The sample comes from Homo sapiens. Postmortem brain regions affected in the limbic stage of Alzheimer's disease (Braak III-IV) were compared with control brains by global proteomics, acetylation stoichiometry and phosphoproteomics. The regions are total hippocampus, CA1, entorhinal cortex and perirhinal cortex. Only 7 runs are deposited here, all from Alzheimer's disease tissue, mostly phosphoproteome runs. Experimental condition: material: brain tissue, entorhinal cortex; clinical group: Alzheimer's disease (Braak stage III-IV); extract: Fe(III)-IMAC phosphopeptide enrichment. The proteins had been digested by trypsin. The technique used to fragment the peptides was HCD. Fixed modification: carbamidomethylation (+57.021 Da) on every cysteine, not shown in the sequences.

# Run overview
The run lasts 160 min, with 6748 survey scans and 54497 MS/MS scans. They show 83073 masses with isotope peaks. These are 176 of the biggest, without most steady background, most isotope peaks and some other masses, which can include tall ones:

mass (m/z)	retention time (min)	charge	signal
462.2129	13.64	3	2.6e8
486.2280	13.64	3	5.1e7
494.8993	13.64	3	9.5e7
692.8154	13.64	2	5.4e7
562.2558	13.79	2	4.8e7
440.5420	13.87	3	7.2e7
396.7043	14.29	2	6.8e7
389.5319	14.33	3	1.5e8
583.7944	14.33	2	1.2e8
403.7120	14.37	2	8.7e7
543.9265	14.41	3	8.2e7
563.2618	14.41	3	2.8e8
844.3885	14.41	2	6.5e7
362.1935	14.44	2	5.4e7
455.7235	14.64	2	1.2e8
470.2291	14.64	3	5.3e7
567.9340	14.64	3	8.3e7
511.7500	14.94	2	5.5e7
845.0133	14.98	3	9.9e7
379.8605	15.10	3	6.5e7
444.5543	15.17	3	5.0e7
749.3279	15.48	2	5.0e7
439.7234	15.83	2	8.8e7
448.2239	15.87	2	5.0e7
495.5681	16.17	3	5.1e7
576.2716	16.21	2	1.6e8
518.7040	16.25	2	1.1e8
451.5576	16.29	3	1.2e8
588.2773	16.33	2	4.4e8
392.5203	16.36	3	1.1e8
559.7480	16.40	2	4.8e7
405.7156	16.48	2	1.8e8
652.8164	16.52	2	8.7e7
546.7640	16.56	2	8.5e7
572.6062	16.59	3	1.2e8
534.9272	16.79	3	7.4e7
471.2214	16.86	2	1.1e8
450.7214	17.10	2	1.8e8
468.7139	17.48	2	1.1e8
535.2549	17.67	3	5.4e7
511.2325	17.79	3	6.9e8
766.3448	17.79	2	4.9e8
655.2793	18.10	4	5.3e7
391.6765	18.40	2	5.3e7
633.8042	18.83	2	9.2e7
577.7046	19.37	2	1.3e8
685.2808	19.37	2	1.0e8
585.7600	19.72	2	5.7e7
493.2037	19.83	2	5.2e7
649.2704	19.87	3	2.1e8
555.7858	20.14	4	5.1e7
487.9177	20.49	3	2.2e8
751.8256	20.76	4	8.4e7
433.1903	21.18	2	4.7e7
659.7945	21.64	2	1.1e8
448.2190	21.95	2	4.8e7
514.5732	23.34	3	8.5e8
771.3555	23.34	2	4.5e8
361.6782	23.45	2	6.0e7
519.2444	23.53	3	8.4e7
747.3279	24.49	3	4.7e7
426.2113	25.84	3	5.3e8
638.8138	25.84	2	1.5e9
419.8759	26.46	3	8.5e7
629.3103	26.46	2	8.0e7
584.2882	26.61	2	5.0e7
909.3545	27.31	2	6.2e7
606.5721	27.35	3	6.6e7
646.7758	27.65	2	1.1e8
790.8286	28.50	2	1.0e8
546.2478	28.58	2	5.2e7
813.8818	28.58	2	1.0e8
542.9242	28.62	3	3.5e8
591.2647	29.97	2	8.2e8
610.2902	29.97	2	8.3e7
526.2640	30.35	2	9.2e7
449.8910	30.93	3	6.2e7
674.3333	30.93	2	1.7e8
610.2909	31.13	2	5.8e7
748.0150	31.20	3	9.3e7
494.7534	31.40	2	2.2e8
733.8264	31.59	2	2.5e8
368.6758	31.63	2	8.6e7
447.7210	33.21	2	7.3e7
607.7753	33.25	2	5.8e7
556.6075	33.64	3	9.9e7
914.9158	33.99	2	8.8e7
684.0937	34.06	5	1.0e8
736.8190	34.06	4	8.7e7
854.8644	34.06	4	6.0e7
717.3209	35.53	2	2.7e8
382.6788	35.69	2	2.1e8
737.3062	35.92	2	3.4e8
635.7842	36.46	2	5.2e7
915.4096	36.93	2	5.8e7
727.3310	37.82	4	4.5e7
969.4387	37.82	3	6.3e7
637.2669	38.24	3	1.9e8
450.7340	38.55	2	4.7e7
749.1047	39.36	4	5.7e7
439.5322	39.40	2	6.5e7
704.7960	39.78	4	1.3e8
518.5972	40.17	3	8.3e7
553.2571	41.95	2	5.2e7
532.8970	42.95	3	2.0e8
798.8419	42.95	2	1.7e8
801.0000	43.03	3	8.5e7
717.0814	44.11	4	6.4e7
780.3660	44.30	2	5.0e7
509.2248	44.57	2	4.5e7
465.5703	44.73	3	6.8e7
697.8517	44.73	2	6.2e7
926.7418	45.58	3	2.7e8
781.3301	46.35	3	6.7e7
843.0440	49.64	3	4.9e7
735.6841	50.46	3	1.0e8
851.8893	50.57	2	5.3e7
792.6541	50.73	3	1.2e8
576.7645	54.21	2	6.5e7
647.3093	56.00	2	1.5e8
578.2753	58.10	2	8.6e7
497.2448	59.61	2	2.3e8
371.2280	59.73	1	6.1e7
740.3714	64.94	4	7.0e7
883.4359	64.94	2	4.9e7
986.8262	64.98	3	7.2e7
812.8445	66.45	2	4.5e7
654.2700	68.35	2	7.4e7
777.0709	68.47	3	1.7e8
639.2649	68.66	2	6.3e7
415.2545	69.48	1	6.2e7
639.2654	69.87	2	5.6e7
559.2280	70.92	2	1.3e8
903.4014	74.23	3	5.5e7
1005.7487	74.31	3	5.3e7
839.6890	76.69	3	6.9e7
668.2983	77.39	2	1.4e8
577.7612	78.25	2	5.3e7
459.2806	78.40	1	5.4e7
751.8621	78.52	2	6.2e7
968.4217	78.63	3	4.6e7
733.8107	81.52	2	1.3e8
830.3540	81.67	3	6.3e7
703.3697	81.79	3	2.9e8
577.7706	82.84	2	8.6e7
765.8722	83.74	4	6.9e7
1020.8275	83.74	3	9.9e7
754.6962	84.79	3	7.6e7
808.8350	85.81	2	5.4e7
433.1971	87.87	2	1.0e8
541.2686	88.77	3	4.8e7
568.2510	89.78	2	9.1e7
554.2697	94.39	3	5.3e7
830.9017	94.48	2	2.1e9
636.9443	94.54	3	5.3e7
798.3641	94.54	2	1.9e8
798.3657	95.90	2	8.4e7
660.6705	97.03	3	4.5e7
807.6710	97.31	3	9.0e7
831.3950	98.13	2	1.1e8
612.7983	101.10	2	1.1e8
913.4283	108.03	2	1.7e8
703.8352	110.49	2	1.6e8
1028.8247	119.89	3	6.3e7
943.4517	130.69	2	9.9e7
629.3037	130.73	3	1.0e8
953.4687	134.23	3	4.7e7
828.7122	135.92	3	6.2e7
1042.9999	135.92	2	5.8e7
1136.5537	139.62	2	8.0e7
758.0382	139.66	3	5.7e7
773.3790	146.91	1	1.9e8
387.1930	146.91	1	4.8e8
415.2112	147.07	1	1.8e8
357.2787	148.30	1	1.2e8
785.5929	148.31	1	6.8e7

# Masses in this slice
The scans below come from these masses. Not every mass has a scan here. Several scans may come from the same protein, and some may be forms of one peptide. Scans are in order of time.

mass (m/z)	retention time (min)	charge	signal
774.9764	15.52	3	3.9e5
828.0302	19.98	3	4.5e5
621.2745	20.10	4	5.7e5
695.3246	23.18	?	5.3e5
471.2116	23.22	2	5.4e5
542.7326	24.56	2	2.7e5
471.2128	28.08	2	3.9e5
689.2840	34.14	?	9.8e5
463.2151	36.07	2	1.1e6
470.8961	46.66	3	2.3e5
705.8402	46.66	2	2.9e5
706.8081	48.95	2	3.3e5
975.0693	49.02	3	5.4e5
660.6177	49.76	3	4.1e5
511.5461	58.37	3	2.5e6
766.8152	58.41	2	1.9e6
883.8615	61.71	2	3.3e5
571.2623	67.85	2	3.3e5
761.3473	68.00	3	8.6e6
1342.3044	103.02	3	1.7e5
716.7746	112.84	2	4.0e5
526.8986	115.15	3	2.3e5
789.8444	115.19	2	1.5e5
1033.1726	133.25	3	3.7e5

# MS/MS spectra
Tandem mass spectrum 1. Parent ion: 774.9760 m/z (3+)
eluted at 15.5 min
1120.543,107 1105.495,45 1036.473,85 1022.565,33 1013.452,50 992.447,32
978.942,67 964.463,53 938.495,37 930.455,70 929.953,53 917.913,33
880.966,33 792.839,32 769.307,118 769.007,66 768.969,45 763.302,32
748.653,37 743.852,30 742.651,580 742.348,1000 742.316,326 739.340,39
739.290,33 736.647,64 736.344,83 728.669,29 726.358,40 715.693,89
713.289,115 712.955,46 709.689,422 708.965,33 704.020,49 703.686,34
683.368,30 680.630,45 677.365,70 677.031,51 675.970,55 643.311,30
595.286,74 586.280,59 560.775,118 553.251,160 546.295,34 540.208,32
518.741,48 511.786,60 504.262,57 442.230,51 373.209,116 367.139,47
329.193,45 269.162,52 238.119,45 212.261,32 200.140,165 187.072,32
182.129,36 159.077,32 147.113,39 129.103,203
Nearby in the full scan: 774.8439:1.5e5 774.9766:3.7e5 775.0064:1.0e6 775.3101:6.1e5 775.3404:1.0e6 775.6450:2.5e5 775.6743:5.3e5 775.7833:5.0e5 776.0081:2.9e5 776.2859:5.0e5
Fragment matches:
329.193,y3
739.290,y12^2+
712.955,y18^3+
187.072,b2
159.077,a2
742.316,p-H3PO4^3+
768.969,p-H2O^3+
769.307,p-NH3^3+
713.289,y18^3+ isotope
742.651,p-H3PO4^3+ isotope
Peptide candidates:
#1 GESAEDKEHEEGRDS[+79.9663]EEGPR, probability 55%
#2 GES[+79.9663]AEDKEHEEGRDSEEGPR, probability 5%
These differ only in where the modification sits.

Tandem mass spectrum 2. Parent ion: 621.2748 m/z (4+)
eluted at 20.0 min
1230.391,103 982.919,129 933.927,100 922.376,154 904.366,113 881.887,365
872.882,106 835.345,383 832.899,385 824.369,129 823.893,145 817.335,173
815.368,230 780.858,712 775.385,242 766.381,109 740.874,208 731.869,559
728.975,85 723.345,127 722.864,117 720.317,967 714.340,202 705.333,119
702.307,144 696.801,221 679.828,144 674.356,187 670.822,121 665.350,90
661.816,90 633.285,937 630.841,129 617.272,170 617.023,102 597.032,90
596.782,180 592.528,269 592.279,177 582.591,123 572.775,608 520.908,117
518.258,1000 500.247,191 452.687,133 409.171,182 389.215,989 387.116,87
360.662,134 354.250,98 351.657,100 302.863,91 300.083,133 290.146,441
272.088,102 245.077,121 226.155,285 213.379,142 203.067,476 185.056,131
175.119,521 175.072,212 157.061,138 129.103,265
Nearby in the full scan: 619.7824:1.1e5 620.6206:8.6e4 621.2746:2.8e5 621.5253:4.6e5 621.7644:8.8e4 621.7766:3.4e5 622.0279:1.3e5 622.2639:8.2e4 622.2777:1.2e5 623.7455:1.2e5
Fragment matches:
175.119,y1
290.146,y2
389.215,y3
518.258,y4
633.285,y5
720.317,y6
360.662,y6^2+
835.345,y7
922.376,y8
226.155,b2
354.250,b3
679.828,b12^2+
723.345,b13^2+
780.858,b14^2+
520.908,b14^3+
824.369,b15^2+
881.887,b16^2+
617.272,b17^3+
982.919,b18^2+
500.247,y4-H2O
702.307,y6-H2O
351.657,y6-H2O^2+
817.335,y7-H2O
409.171,y7-H2O^2+
904.366,y8-H2O
452.687,y8-H2O^2+
630.841,b12-H3PO4^2+
670.822,b12-H2O^2+
674.356,b13-H3PO4^2+
714.340,b13-H2O^2+
731.869,b14-H3PO4^2+
775.385,b15-H3PO4^2+
815.368,b15-H2O^2+
832.899,b16-H3PO4^2+
872.882,b16-H2O^2+
933.927,b18-H3PO4^2+
596.782,p-H3PO4^4+
617.023,p-NH3^4+
157.061,int. SS-H2O
175.072,int. SS
185.056,int. SD-H2O
203.067,int. SD
245.077,int. DE
597.032,p-H3PO4^4+ isotope
Peptide candidates:
#1 KPKPERPPS[+79.9663]SSSSDSDSDEVDR, probability 35%
#2 KPKPERPPSS[+79.9663]SSSDSDSDEVDR, probability 35%
#3 KPKPERPPSSS[+79.9663]SSDSDSDEVDR, probability 20%
#4 KPKPERPPSSSS[+79.9663]SDSDSDEVDR, probability 10%
These differ only in where the modification sits.

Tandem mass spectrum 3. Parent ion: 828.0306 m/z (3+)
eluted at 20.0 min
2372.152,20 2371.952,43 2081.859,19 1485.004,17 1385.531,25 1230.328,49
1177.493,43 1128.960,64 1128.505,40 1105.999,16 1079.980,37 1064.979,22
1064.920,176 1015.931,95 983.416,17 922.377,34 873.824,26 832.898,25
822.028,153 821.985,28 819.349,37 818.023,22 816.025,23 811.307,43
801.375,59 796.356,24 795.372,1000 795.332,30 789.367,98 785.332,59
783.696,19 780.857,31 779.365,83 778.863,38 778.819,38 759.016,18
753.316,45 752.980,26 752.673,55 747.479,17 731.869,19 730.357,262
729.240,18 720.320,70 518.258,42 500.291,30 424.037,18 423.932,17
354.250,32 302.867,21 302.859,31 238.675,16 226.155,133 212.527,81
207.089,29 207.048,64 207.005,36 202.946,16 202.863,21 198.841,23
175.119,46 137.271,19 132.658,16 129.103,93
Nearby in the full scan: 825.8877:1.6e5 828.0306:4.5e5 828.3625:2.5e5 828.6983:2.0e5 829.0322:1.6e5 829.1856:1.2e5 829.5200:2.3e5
Fragment matches:
175.119,y1
518.258,y4
720.320,y6
922.377,y8
1385.531,y13
873.824,y16^2+
1064.920,y19^2+
1128.960,y20^2+
752.980,y20^3+
1177.493,y21^2+
785.332,y21^3+
226.155,b2
354.250,b3
780.857,b14^2+
1015.931,y19-H3PO4^2+
1079.980,y20-H3PO4^2+
1128.505,y21-H3PO4^2+
500.291,b9-H3PO4^2+
731.869,b14-H3PO4^2+
832.898,b16-H3PO4^2+
795.372,p-H3PO4^3+
822.028,p-H2O^3+
753.316,y20^3+ isotope
Peptide candidates:
#1 KPKPERPPS[+79.9663]SSSSDSDSDEVDR, probability 85%

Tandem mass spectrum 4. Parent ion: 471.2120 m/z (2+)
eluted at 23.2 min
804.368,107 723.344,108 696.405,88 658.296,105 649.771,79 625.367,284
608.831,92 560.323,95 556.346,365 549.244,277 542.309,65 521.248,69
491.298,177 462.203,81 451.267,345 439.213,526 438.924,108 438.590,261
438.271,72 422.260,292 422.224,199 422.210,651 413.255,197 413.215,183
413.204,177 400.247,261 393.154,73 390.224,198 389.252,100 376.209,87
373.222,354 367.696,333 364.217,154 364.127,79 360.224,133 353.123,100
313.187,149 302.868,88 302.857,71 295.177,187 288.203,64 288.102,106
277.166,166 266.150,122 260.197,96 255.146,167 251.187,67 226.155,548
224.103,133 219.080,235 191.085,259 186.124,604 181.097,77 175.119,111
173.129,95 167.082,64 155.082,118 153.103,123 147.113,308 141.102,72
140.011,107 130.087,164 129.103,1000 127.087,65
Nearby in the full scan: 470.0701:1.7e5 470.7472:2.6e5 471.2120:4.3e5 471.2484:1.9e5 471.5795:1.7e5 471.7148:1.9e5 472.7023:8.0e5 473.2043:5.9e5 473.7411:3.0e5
Fragment matches:
147.113,y1
360.224,y3
556.346,y5
723.344,y6
219.080,b2
129.103,y1-H2O
130.087,y1-NH3
625.367,y6-H3PO4
313.187,y6-H3PO4^2+
696.405,y7-H3PO4
155.082,b2-CH4SO
288.102,b3-H3PO4
191.085,a2
422.224,p-H3PO4^2+
439.213,p-CH4SO^2+
462.203,p-H2O^2+
364.127,int. S[+79.9663]PV
Peptide candidates:
#1 M[+15.9949]AS[+79.9663]PVNVK, probability 99%

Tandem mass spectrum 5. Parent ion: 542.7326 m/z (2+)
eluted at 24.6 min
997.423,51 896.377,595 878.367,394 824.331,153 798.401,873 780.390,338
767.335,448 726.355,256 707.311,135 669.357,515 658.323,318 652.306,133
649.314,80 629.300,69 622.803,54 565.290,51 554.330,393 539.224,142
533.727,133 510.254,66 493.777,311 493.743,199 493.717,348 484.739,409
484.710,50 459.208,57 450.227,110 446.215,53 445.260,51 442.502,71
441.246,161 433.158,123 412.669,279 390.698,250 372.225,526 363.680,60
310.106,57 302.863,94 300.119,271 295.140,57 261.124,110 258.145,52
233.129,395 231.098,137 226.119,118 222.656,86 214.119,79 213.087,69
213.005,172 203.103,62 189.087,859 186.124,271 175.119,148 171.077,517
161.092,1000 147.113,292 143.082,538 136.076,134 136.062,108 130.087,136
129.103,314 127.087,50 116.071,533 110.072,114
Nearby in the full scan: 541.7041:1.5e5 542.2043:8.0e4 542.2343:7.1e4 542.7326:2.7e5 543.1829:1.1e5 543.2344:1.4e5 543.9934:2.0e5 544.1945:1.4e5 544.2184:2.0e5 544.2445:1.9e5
Fragment matches:
147.113,y1
372.225,y3
539.224,y4
652.306,y5
767.335,y6
896.377,y7
997.423,y8
189.087,b2
433.158,b4
129.103,y1-H2O
130.087,y1-NH3
258.145,y2-NH3
441.246,y4-H3PO4
554.330,y5-H3PO4
669.357,y6-H3PO4
798.401,y7-H3PO4
878.367,y7-H2O
450.227,y8-H3PO4^2+
171.077,b2-H2O
300.119,b3-H2O
161.092,a2
493.743,p-H3PO4^2+
533.727,p-H2O^2+
203.103,int. TE-CO
213.087,int. TE-H2O
226.119,int. PQ
231.098,int. TE
459.208,int. TEDL
Peptide candidates:
#1 STEDLS[+79.9663]PQK, probability 99%

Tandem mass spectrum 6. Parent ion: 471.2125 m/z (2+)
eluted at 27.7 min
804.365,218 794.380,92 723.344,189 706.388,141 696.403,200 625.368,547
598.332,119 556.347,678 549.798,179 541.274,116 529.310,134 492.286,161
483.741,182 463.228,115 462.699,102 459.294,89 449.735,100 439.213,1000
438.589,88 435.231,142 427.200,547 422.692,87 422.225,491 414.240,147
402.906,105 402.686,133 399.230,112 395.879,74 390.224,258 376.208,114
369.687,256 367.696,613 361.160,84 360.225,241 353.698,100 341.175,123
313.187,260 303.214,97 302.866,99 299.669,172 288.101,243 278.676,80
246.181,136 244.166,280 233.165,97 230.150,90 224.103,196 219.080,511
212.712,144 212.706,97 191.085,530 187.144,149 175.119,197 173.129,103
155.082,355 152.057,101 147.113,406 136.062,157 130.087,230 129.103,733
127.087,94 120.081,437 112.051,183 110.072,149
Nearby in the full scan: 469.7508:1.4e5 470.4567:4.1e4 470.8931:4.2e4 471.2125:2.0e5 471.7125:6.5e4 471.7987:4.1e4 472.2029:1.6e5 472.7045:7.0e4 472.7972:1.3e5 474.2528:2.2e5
The same precursor as scan 4, but 4 min later. Shared peaks include that scan's b2, y1, y3, y5 and y6.
Fragment matches:
147.113,y1
246.181,y2
360.225,y3
459.294,y4
230.150,y4^2+
556.347,y5
278.676,y5^2+
723.344,y6
794.380,y7
219.080,b2
129.103,y1-H2O
130.087,y1-NH3
625.368,y6-H3PO4
313.187,y6-H3PO4^2+
696.403,y7-H3PO4
155.082,b2-CH4SO
288.101,b3-H3PO4
191.085,a2
422.225,p-H3PO4^2+
439.213,p-CH4SO^2+
462.699,p-NH3^2+
Peptide candidates:
#1 M[+15.9949]AS[+79.9663]PVNVK, probability 99%

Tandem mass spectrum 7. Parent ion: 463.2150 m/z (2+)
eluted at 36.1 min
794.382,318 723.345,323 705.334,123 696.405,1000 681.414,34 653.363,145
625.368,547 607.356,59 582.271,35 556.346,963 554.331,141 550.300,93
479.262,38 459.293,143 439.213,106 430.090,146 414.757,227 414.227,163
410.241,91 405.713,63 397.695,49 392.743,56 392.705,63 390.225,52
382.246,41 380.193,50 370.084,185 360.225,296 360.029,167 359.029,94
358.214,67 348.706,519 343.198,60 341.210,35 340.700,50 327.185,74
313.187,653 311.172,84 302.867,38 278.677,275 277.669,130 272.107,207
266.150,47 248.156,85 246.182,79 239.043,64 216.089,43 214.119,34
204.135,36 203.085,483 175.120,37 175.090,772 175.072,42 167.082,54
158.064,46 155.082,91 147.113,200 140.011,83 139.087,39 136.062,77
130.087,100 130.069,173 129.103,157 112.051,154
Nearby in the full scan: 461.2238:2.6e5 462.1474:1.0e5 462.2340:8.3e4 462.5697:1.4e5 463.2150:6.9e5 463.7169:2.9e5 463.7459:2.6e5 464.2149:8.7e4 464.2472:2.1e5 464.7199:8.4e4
Relative to scan 4, the neutral mass is about 15.99 Da lighter. Shared peaks include scan 4's y1, y3, y5 and y6. Moved by the same mass: scan 4's b2 to 203.085.
Fragment matches:
147.113,y1
246.182,y2
360.225,y3
459.293,y4
556.346,y5
278.677,y5^2+
723.345,y6
794.382,y7
397.695,y7^2+
203.085,b2
370.084,b3
129.103,y1-H2O
130.087,y1-NH3
343.198,y3-NH3
625.368,y6-H3PO4
705.334,y6-H2O
313.187,y6-H3PO4^2+
696.405,y7-H3PO4
348.706,y7-H3PO4^2+
272.107,b3-H3PO4
582.271,b6-H3PO4
175.090,a2
414.227,p-H3PO4^2+
214.119,int. VN
239.043,int. AS[+79.9663]
311.172,int. PVN
410.241,int. PVNV
Peptide candidates:
#1 MAS[+79.9663]PVNVK, probability 99%

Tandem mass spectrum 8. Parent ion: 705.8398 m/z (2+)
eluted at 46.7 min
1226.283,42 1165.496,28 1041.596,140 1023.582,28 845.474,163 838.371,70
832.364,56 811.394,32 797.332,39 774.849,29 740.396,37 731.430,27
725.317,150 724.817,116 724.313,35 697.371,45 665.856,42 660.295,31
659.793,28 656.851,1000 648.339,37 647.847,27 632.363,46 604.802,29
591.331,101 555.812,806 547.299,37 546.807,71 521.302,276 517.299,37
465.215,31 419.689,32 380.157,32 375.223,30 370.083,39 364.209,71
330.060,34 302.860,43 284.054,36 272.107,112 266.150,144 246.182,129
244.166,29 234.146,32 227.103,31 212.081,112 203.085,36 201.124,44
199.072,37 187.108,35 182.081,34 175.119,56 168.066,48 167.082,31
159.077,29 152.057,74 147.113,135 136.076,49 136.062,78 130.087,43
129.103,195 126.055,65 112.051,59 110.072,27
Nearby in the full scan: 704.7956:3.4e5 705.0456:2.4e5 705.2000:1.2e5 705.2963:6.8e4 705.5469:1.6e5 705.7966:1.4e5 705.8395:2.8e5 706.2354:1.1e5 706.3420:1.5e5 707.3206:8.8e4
Compared with scan 7, the neutral mass is about 485.25 Da heavier. Shared peaks include that scan's b2, b3, y1 and y2. Shifted by that mass, divided by the ion's charge: that scan's y3 to 845.474 (y7 here), y5 to 1041.596 (y9 here), y5^2+ to 521.302 (y9^2+ here).
Fragment matches:
147.113,y1
246.182,y2
375.223,y3
632.363,y5
731.430,y6
845.474,y7
1041.596,y9
521.302,y9^2+
604.802,y10^2+
203.085,b2
370.083,b3
1165.496,b10
129.103,y1-H2O
130.087,y1-NH3
1023.582,y9-H2O
555.812,y10-H3PO4^2+
591.331,y11-H3PO4^2+
272.107,b3-H3PO4
656.851,p-H3PO4^2+
Peptide candidates:
#1 MAS[+79.9663]PVNVKEEVK, probability 99%

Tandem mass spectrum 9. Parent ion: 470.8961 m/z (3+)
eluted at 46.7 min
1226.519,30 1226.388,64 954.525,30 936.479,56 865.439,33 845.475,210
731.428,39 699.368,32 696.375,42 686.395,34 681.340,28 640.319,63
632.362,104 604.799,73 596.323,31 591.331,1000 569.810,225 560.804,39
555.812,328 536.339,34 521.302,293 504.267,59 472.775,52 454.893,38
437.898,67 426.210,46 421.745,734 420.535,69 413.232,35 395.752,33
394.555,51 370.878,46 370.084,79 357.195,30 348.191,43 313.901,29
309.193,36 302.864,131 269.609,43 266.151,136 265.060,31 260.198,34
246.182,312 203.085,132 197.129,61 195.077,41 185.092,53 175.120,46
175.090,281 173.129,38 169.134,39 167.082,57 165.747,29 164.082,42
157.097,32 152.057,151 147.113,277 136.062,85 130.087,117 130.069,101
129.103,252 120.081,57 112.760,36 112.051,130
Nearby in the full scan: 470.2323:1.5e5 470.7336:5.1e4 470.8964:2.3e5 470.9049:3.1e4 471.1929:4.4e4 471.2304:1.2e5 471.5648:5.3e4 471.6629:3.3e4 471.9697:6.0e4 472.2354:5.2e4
The same neutral mass as scan 8, at another charge and at about the same time. Recurring here: scan 8's b3, y1, y2, y5, y6, y7, y9^2+ and y10^2+.
Fragment matches:
147.113,y1
246.182,y2
504.267,y4
632.362,y5
731.428,y6
845.475,y7
472.775,y8^2+
521.302,y9^2+
604.799,y10^2+
640.319,y11^2+
203.085,b2
370.084,b3
129.103,y1-H2O
130.087,y1-NH3
555.812,y10-H3PO4^2+
591.331,y11-H3PO4^2+
681.340,b7-H3PO4
175.090,a2
169.134,int. PV-CO
197.129,int. PV
265.060,int. S[+79.9663]P
Peptide candidates:
#1 MAS[+79.9663]PVNVKEEVK, probability 99%

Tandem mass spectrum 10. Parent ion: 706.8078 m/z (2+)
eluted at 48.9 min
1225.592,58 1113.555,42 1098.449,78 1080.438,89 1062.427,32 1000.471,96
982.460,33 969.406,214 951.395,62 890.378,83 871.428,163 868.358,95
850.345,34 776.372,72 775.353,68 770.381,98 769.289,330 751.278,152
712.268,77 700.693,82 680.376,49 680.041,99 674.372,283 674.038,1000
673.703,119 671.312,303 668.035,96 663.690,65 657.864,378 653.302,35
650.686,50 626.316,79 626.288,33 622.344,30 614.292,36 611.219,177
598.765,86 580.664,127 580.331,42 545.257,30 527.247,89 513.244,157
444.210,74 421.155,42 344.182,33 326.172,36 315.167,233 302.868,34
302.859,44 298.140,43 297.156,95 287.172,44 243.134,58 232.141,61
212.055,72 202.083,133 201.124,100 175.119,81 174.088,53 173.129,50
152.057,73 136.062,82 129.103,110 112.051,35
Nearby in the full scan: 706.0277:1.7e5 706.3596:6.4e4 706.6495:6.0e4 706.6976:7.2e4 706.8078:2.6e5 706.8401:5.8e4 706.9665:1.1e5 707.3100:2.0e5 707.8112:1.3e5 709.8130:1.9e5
Fragment matches:
175.119,y1
232.141,y2
611.219,y5
712.268,y6
769.289,y7
868.358,y8
969.406,y9
1098.449,y10
202.083,b2
315.167,b3
444.210,b4
545.257,b5
513.244,y5-H3PO4
614.292,y6-H3PO4
671.312,y7-H3PO4
751.278,y7-H2O
770.381,y8-H3PO4
850.345,y8-H2O
871.428,y9-H3PO4
951.395,y9-H2O
1000.471,y10-H3PO4
1080.438,y10-H2O
1113.555,y11-H3PO4
297.156,b3-H2O
298.140,b3-NH3
527.247,b5-H2O
626.316,b6-H2O
174.088,a2
287.172,a3
173.129,int. SL-CO
201.124,int. SL
243.134,int. LE
326.172,int. LET-H2O
344.182,int. LET
Peptide candidates:
#1 NSLETVGTPDS[+79.9663]GR, probability 99%

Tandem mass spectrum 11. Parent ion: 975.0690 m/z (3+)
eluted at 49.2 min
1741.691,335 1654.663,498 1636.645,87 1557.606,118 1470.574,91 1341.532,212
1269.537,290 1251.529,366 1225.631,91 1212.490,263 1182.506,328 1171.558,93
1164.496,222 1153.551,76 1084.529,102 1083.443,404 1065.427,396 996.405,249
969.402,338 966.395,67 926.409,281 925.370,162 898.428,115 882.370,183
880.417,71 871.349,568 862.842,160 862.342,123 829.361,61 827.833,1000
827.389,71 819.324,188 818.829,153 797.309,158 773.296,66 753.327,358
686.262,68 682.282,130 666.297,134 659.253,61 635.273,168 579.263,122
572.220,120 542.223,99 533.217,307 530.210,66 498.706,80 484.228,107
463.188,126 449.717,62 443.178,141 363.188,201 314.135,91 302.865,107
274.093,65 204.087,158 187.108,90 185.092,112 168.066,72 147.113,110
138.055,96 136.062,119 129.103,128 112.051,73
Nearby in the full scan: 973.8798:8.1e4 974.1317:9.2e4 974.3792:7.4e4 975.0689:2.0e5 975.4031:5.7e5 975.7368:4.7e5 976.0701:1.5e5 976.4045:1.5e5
Fragment matches:
147.113,y1
363.188,y3
579.263,y5
666.297,y6
753.327,y7
882.370,y8
969.402,y9
1212.490,y11
1341.532,y12
1470.574,y13
1557.606,y14
1654.663,y15
827.833,y15^2+
1741.691,y16
871.349,y16^2+
682.282,b6
797.309,b7
925.370,b8
463.188,b8^2+
996.405,b9
498.706,b9^2+
1083.443,b10
542.223,b10^2+
1182.506,b11
1269.537,b12
635.273,b12^2+
129.103,y1-H2O
1636.645,y15-H2O
818.829,y15-H2O^2+
819.324,y15-NH3^2+
862.342,y16-H2O^2+
862.842,y16-NH3^2+
827.389,b8-H3PO4
898.428,b9-H3PO4
449.717,b9-H3PO4^2+
1065.427,b10-H2O
533.217,b10-H2O^2+
1084.529,b11-H3PO4
1164.496,b11-H2O
1171.558,b12-H3PO4
1251.529,b12-H2O
185.092,int. SP
187.108,int. SV
314.135,int. PSE
443.178,int. PSEE
572.220,int. PSEEE
686.262,int. PSEEEN
Peptide candidates:
#1 KASS[+79.9663]DLDQASVSPSEEENSESSSESEK, probability 50%
#2 KAS[+79.9663]SDLDQASVSPSEEENSESSSESEK, probability 45%
These differ only in where the modification sits.

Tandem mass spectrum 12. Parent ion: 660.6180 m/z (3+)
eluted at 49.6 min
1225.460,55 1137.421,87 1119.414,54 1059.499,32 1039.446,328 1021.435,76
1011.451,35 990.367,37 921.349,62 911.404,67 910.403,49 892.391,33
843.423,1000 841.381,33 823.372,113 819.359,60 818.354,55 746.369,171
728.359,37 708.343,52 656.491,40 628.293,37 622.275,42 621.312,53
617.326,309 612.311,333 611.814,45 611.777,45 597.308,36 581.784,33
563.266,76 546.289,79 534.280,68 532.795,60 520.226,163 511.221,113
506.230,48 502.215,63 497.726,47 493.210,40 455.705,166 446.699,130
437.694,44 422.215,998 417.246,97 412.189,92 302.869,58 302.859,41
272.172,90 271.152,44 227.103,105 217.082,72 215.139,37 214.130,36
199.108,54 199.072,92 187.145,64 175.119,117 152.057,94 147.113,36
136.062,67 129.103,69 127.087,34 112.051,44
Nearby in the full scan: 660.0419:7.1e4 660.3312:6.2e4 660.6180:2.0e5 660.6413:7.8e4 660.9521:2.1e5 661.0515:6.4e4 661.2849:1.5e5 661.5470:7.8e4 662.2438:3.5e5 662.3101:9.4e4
Fragment matches:
175.119,y1
417.246,y3
546.289,y4
617.326,y5
746.369,y6
843.423,y7
422.215,y7^2+
1059.499,y9
214.130,b2
271.152,b3
921.349,b9
1137.421,b11
728.359,y6-H2O
622.275,y11-H2O^2+
534.280,b6-H3PO4
621.312,b7-H3PO4
708.343,b8-H3PO4
823.372,b9-H3PO4
412.189,b9-H3PO4^2+
910.403,b10-H3PO4
990.367,b10-H2O
455.705,b10-H3PO4^2+
1039.446,b11-H3PO4
1119.414,b11-H2O
520.226,b11-H3PO4^2+
199.072,int. SE-H2O
199.108,int. EP-CO
217.082,int. SE
227.103,int. EP
Peptide candidates:
#1 GRGPPS[+79.9663]SSDSEPEAELER, probability 50%
#2 GRGPPSS[+79.9663]SDSEPEAELER, probability 25%
#3 GRGPPSSS[+79.9663]DSEPEAELER, probability 20%
These differ only in where the modification sits.

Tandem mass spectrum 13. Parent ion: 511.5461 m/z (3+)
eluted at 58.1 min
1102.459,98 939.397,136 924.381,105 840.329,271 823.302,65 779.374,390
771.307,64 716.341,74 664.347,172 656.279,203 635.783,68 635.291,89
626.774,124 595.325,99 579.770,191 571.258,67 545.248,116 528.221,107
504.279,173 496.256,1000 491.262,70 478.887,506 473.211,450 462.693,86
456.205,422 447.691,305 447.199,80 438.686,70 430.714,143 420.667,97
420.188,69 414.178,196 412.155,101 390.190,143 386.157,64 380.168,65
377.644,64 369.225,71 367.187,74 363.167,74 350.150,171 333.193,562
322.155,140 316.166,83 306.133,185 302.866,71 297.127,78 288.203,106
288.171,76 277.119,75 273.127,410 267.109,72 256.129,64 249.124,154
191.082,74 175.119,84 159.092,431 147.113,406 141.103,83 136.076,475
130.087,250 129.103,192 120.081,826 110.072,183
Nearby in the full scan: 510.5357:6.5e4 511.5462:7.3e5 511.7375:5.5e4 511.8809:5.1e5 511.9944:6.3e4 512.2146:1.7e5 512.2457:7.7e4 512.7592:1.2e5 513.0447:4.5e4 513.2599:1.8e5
Fragment matches:
147.113,y1
333.193,y2
496.256,y3
595.325,y4
277.119,b2
414.178,b3
528.221,b5
656.279,b6
771.307,b7
386.157,b7^2+
129.103,y1-H2O
130.087,y1-NH3
316.166,y2-NH3
664.347,y5-H3PO4
779.374,y6-H3PO4
390.190,y6-H3PO4^2+
579.770,y10-H3PO4^2+
377.644,b7-NH3^2+
840.329,b8-H3PO4
420.667,b8-H3PO4^2+
939.397,b9-H3PO4
1102.459,b10-H3PO4
249.124,a2
478.887,p-H3PO4^3+
267.109,int. EH
322.155,int. YW-CO
350.150,int. YW
380.168,int. HGGQ
110.072,H immonium
120.081,F immonium
136.076,Y immonium
159.092,W immonium
Peptide candidates:
#1 FEHGGQDS[+79.9663]VYWK, probability 99%

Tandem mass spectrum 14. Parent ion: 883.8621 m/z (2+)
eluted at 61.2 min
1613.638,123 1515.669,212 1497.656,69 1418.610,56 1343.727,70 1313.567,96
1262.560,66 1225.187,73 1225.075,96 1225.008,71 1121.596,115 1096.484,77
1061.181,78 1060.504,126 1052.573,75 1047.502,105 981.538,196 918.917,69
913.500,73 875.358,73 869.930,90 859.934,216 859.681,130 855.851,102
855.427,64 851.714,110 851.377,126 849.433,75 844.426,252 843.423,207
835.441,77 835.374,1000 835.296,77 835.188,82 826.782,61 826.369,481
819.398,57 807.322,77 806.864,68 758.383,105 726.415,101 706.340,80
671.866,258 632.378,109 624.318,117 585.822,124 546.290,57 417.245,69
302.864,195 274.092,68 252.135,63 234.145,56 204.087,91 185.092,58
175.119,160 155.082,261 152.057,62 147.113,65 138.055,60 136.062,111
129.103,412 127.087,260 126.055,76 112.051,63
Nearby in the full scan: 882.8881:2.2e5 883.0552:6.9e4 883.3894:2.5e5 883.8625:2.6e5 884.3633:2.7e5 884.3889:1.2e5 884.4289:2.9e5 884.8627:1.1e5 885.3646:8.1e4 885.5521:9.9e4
Fragment matches:
175.119,y1
417.245,y3
546.290,y4
843.423,y7
155.082,b2
252.135,b3
127.087,a2
Peptide candidates:
#1 GPPSSSDS[+79.9663]EPEAELER, probability 35%
#2 GPPSSS[+79.9663]DSEPEAELER, probability 25%
#3 GPPSS[+79.9663]SDSEPEAELER, probability 15%
#4 GPPS[+79.9663]SSDSEPEAELER, probability 10%
These differ only in where the modification sits.

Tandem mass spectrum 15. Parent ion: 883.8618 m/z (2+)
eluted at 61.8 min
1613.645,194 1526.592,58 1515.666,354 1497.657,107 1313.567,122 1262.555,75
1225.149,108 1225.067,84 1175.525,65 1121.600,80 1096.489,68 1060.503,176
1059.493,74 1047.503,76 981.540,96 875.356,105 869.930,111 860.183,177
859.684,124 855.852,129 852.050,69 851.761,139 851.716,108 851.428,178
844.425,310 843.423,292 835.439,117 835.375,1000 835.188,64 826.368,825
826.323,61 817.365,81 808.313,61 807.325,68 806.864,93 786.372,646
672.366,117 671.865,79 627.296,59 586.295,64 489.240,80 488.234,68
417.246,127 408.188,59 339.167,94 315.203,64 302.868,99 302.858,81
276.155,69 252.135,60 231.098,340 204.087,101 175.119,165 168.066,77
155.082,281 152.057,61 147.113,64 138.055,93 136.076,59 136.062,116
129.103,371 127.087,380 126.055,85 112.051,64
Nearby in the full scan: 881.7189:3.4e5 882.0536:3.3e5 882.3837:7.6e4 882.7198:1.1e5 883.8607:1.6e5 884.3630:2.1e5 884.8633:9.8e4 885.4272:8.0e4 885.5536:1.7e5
Fragment matches:
175.119,y1
417.246,y3
843.423,y7
1059.493,y9
155.082,b2
252.135,b3
339.167,b4
408.188,b5-H2O
826.323,b9-H3PO4
127.087,a2
875.356,p-NH3^2+
844.425,y7 isotope
Peptide candidates:
#1 GPPSSS[+79.9663]DSEPEAELER, probability 45%
#2 GPPSS[+79.9663]SDSEPEAELER, probability 35%
These differ only in where the modification sits.

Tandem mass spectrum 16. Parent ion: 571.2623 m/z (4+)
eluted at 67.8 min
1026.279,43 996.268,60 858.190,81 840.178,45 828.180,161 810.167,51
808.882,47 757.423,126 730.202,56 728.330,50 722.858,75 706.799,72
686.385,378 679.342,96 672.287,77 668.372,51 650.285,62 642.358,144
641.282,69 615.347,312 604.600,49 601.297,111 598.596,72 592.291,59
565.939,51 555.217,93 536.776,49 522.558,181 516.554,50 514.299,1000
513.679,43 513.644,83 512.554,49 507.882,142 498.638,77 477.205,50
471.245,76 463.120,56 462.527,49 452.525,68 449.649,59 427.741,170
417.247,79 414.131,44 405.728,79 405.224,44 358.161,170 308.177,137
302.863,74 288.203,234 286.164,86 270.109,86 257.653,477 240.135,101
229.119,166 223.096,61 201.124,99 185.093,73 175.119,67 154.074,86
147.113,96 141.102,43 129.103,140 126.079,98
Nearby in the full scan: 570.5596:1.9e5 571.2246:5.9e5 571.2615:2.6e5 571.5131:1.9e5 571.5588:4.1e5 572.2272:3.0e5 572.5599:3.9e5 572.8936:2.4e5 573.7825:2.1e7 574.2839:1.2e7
Fragment matches:
147.113,y1
650.285,y10^2+
728.330,y12^2+
604.600,y16^3+
229.119,b2
358.161,b3
471.245,b4
129.103,y1-H2O
536.776,y9-H3PO4^2+
601.297,y10-H3PO4^2+
641.282,y10-H2O^2+
679.342,y12-H3PO4^2+
722.858,y13-H3PO4^2+
808.882,y15-H3PO4^2+
201.124,a2
Peptide candidates:
#1 VEELPGDSGVEFTHDES[+79.9663]VKK, probability 45%
#2 VEELPGDSGVEFT[+79.9663]HDESVKK, probability 45%
These differ only in where the modification sits.

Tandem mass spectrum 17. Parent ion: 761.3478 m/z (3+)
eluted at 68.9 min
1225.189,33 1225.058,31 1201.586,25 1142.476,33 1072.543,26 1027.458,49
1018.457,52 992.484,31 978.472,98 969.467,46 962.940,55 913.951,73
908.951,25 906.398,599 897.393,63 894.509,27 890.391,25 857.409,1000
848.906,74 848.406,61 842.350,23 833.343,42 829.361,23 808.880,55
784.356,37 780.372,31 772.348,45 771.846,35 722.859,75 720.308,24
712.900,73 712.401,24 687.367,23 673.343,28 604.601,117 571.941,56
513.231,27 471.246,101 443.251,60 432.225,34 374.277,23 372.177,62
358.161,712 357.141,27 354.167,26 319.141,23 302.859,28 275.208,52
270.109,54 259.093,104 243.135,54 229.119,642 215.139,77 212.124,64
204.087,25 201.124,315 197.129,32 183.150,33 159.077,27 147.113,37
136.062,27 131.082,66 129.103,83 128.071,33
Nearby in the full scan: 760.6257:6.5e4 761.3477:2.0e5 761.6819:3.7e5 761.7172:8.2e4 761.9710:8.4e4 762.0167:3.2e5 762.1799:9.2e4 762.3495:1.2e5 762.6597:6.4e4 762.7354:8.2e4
Fragment matches:
147.113,y1
275.208,y2
374.277,y3
771.846,y13^2+
829.361,y14^2+
906.398,y16^2+
962.940,y17^2+
1027.458,y18^2+
229.119,b2
358.161,b3
471.246,b4
129.103,y1-H2O
687.367,y6-H3PO4
1072.543,y9-H3PO4
1201.586,y10-H3PO4
722.859,y13-H3PO4^2+
780.372,y14-H3PO4^2+
808.880,y15-H3PO4^2+
857.409,y16-H3PO4^2+
897.393,y16-H2O^2+
913.951,y17-H3PO4^2+
978.472,y18-H3PO4^2+
1018.457,y18-H2O^2+
201.124,a2
443.251,a4
215.139,int. EL-CO
243.135,int. EL
259.093,int. EE
270.109,int. PGD
354.167,int. EEL-H2O
357.141,int. PGDS
372.177,int. EEL
513.231,int. PGDSGV
772.348,y13^2+ isotope
Peptide candidates:
#1 VEELPGDSGVEFTHDES[+79.9663]VKK, probability 80%
#2 VEELPGDSGVEFT[+79.9663]HDESVKK, probability 15%
These differ only in where the modification sits.

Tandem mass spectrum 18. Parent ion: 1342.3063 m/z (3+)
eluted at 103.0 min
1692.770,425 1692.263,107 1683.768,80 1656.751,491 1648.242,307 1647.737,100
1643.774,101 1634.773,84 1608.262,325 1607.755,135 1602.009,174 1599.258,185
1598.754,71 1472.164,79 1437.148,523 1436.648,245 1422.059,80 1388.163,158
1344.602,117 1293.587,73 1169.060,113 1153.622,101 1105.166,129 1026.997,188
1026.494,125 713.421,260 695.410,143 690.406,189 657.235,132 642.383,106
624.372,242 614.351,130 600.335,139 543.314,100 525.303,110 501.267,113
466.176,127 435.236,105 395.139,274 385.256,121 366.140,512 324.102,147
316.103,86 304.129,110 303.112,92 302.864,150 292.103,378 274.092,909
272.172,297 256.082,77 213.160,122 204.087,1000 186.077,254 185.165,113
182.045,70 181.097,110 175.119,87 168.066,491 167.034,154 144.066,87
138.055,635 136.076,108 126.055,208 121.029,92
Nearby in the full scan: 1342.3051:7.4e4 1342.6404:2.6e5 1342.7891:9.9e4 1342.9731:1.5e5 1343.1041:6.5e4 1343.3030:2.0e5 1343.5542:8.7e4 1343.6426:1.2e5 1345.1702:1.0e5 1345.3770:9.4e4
Fragment matches:
175.119,y1
272.172,y2
385.256,y3
690.406,y6
1026.494,y19^2+
1169.060,y22^2+
1344.602,y25^2+
1436.648,y27^2+
1472.164,y28^2+
1656.751,y32^2+
1692.263,y33^2+
213.160,b2
543.314,b6
642.383,b7
713.421,b8
1153.622,b13
1607.755,y32-H3PO4^2+
1647.737,y32-H2O^2+
1648.242,y32-NH3^2+
525.303,b6-H2O
624.372,b7-H2O
695.410,b8-H2O
185.165,a2
1026.997,y19^2+ isotope
1437.148,y27^2+ isotope
1608.262,y32-H3PO4^2+ isotope
Peptide candidates:
#1 IVVGSSVAPGNTAPSPSS[+79.9663]PTSPTSDATTSLEMNNPHAIPR, probability 60%
#2 IVVGSSVAPGNTAPSPS[+79.9663]SPTSPTSDATTSLEMNNPHAIPR, probability 15%
#3 IVVGSSVAPGNTAPS[+79.9663]PSSPTSPTSDATTSLEMNNPHAIPR, probability 10%
These differ only in where the modification sits.

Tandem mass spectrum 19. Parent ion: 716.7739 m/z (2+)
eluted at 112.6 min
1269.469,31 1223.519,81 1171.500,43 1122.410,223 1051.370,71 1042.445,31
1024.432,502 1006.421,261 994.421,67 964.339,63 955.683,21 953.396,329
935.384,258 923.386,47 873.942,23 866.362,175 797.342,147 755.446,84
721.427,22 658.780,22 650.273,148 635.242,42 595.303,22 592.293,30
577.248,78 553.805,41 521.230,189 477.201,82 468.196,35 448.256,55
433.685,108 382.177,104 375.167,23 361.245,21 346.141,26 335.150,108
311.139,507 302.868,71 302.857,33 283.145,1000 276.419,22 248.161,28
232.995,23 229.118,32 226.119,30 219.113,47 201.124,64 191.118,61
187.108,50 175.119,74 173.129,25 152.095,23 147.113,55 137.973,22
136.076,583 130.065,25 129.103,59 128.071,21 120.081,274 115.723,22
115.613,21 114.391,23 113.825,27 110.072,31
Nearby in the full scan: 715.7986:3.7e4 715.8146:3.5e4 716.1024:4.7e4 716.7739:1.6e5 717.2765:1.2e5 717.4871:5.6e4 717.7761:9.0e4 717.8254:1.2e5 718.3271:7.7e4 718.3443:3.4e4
Fragment matches:
175.119,y1
335.150,y2
521.230,y3
650.273,y4
797.342,y5
964.339,y6
1051.370,y7
1122.410,y8
1269.469,y9
635.242,y9^2+
311.139,b2
382.177,b3
866.362,y6-H3PO4
433.685,y6-H3PO4^2+
953.396,y7-H3PO4
477.201,y7-H3PO4^2+
1024.432,y8-H3PO4
1171.500,y9-H3PO4
283.145,a2
191.118,int. FA-CO
219.113,int. FA
120.081,F immonium
136.076,Y immonium
Peptide candidates:
#1 YFASS[+79.9663]FEWCR, probability 99%

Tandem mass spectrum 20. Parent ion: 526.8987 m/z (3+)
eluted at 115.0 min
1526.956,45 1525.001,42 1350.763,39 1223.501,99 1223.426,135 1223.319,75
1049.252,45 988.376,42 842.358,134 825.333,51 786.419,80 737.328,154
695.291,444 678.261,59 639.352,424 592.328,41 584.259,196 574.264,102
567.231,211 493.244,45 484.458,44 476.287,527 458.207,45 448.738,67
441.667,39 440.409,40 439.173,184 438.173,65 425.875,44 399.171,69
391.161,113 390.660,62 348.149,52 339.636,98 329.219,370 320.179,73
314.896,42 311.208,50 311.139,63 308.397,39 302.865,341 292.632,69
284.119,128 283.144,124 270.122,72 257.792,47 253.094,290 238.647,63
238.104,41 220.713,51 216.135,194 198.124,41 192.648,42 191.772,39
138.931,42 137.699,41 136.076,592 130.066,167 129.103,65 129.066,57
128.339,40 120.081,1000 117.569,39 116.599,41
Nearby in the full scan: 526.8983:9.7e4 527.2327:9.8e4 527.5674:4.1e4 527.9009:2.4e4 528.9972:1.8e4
Fragment matches:
574.264,y4
737.328,y5
253.094,b2
439.173,b3
567.231,b4
284.119,b4^2+
695.291,b5
348.149,b5^2+
842.358,b6
129.103,y1-H2O
216.135,y2-H3PO4
329.219,y3-H3PO4
476.287,y4-H3PO4
238.647,y4-H3PO4^2+
639.352,y5-H3PO4
320.179,y5-H3PO4^2+
786.419,y6-H3PO4
678.261,b5-NH3
339.636,b5-NH3^2+
825.333,b6-NH3
283.144,int. FY-CO
311.139,int. FY
458.207,int. FYF
120.081,F immonium
136.076,Y immonium
Peptide candidates:
#1 DHWQQFYFLS[+79.9663]K, probability 99%

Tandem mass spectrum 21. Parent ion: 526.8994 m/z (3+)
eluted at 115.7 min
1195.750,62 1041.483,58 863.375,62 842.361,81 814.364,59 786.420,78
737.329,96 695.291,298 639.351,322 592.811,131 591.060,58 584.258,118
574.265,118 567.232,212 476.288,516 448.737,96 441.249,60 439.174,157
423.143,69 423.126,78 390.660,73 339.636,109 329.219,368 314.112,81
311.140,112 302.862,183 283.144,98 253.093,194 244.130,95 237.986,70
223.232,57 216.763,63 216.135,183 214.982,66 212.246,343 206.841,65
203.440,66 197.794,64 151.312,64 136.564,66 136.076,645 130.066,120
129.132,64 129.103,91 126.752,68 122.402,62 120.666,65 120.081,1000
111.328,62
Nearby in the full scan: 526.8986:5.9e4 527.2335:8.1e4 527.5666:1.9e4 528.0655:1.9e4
The same precursor as scan 20. The peaks in common include scan 20's b2, b3, b4, b5, b6, y4 and y5.
Fragment matches:
314.112,y2
574.265,y4
737.329,y5
253.093,b2
439.174,b3
567.232,b4
695.291,b5
842.361,b6
129.103,y1-H2O
216.135,y2-H3PO4
329.219,y3-H3PO4
476.288,y4-H3PO4
639.351,y5-H3PO4
786.420,y6-H3PO4
339.636,b5-NH3^2+
814.364,a6
283.144,int. FY-CO
311.140,int. FY
120.081,F immonium
136.076,Y immonium
Peptide candidates:
#1 DHWQQFYFLS[+79.9663]K, probability 99%

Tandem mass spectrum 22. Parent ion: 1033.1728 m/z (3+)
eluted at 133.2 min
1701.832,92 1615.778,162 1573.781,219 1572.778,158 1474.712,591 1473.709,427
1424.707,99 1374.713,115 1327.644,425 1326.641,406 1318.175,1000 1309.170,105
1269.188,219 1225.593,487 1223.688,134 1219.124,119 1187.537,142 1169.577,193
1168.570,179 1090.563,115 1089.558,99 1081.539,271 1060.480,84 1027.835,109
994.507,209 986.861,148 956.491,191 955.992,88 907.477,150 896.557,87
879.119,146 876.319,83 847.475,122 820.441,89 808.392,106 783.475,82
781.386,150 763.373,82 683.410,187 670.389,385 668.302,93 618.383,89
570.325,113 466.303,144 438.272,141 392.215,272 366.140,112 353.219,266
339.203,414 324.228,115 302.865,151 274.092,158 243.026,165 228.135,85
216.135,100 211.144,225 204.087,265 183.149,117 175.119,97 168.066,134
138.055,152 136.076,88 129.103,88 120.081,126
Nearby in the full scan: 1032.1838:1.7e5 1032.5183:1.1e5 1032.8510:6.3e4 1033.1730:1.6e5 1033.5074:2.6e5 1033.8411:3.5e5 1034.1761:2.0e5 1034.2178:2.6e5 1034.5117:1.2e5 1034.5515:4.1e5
Fragment matches:
392.215,y4
618.383,y6
820.441,y8
907.477,y9
994.507,y10
1081.539,y11
1168.570,y12
1225.593,y13
1326.641,y14
1473.709,y15
1572.778,y16
955.992,y19^2+
216.135,b2
668.302,b6
781.386,b7
1187.537,b10
763.373,b13^2+
129.103,y1-H2O
570.325,b6-H3PO4
683.410,b7-H3PO4
1089.558,b10-H3PO4
339.203,int. QPL
438.272,int. PLQV
120.081,F immonium
136.076,Y immonium
956.491,y19^2+ isotope
1090.563,b10-H3PO4 isotope
1169.577,y12 isotope
1327.644,y14 isotope
1474.712,y15 isotope
1573.781,y16 isotope
Peptide candidates:
#1 SKS[+79.9663]ATLLYDQPLQVFTGSSSSSDLISGTK, probability 55%
#2 SKSAT[+79.9663]LLYDQPLQVFTGSSSSSDLISGTK, probability 25%
#3 S[+79.9663]KSATLLYDQPLQVFTGSSSSSDLISGTK, probability 20%
These differ only in where the modification sits.

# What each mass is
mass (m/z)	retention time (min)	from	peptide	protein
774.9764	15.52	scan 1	GESAEDKEHEEGRDS[+79.9663]EEGPR (uncertain)	HDGFL2, if the peptide is right
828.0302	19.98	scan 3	KPKPERPPS[+79.9663]SSSSDSDSDEVDR	HDGFL2
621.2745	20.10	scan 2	KPKPERPPS[+79.9663]SSSSDSDSDEVDR (site uncertain)	HDGFL2
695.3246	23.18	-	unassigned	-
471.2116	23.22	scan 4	M[+15.9949]AS[+79.9663]PVNVK	C2orf88
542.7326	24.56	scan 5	STEDLS[+79.9663]PQK	ERBIN
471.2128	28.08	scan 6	M[+15.9949]AS[+79.9663]PVNVK	C2orf88
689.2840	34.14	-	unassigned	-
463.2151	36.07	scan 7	MAS[+79.9663]PVNVK	C2orf88
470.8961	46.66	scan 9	MAS[+79.9663]PVNVKEEVK	C2orf88
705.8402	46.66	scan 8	MAS[+79.9663]PVNVKEEVK	C2orf88
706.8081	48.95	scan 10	NSLETVGTPDS[+79.9663]GR	SYT7
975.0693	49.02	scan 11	KASS[+79.9663]DLDQASVSPSEEENSESSSESEK (site uncertain)	HDGFL2
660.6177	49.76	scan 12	GRGPPS[+79.9663]SSDSEPEAELER (site uncertain)	HDGFL2
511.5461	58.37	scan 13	FEHGGQDS[+79.9663]VYWK	FBXO2
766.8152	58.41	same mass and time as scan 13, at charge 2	FEHGGQDS[+79.9663]VYWK	FBXO2
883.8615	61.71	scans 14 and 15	GPPSSS[+79.9663]DSEPEAELER (site uncertain)	HDGFL2
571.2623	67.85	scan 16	VEELPGDSGVEFTHDES[+79.9663]VKK (site uncertain)	FBXO2
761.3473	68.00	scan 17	VEELPGDSGVEFTHDES[+79.9663]VKK (site uncertain)	FBXO2
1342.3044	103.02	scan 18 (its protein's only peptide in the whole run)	IVVGSSVAPGNTAPSPSS[+79.9663]PTSPTSDATTSLEMNNPHAIPR (site uncertain)	NUMB (rests on one peptide)
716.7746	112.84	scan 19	YFASS[+79.9663]FEWCR	FBXO2
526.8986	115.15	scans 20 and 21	DHWQQFYFLS[+79.9663]K	FBXO2
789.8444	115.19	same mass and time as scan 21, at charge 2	DHWQQFYFLS[+79.9663]K	FBXO2
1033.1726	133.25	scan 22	SKS[+79.9663]ATLLYDQPLQVFTGSSSSSDLISGTK (site uncertain)	ERBIN

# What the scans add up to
- Scans 2, 3, 11, 12, 14 and 15: 4 peptides of Hepatoma-derived growth factor-related protein 2 (HDGFL2, Q7Z4V5). These scans cover residues 172-198, 291-312 and 390-407 of its 671 residues. Scan 1 may belong here too.
- Scans 4, 6, 7, 8 and 9: 2 peptides of Small membrane A-kinase anchor protein (C2orf88, Q9BSF0). These scans cover residues 38-49 of its 95 residues.
- Scans 5 and 22: 2 peptides of Erbin (ERBIN, Q96RT1). These scans cover residues 852-860 and 913-941 of its 1412 residues.
- Scans 13, 16, 17, 19, 20 and 21: 4 peptides of F-box only protein 2 (FBXO2, Q9UK22). These scans cover residues 108-118, 148-177 and 269-280 of its 296 residues.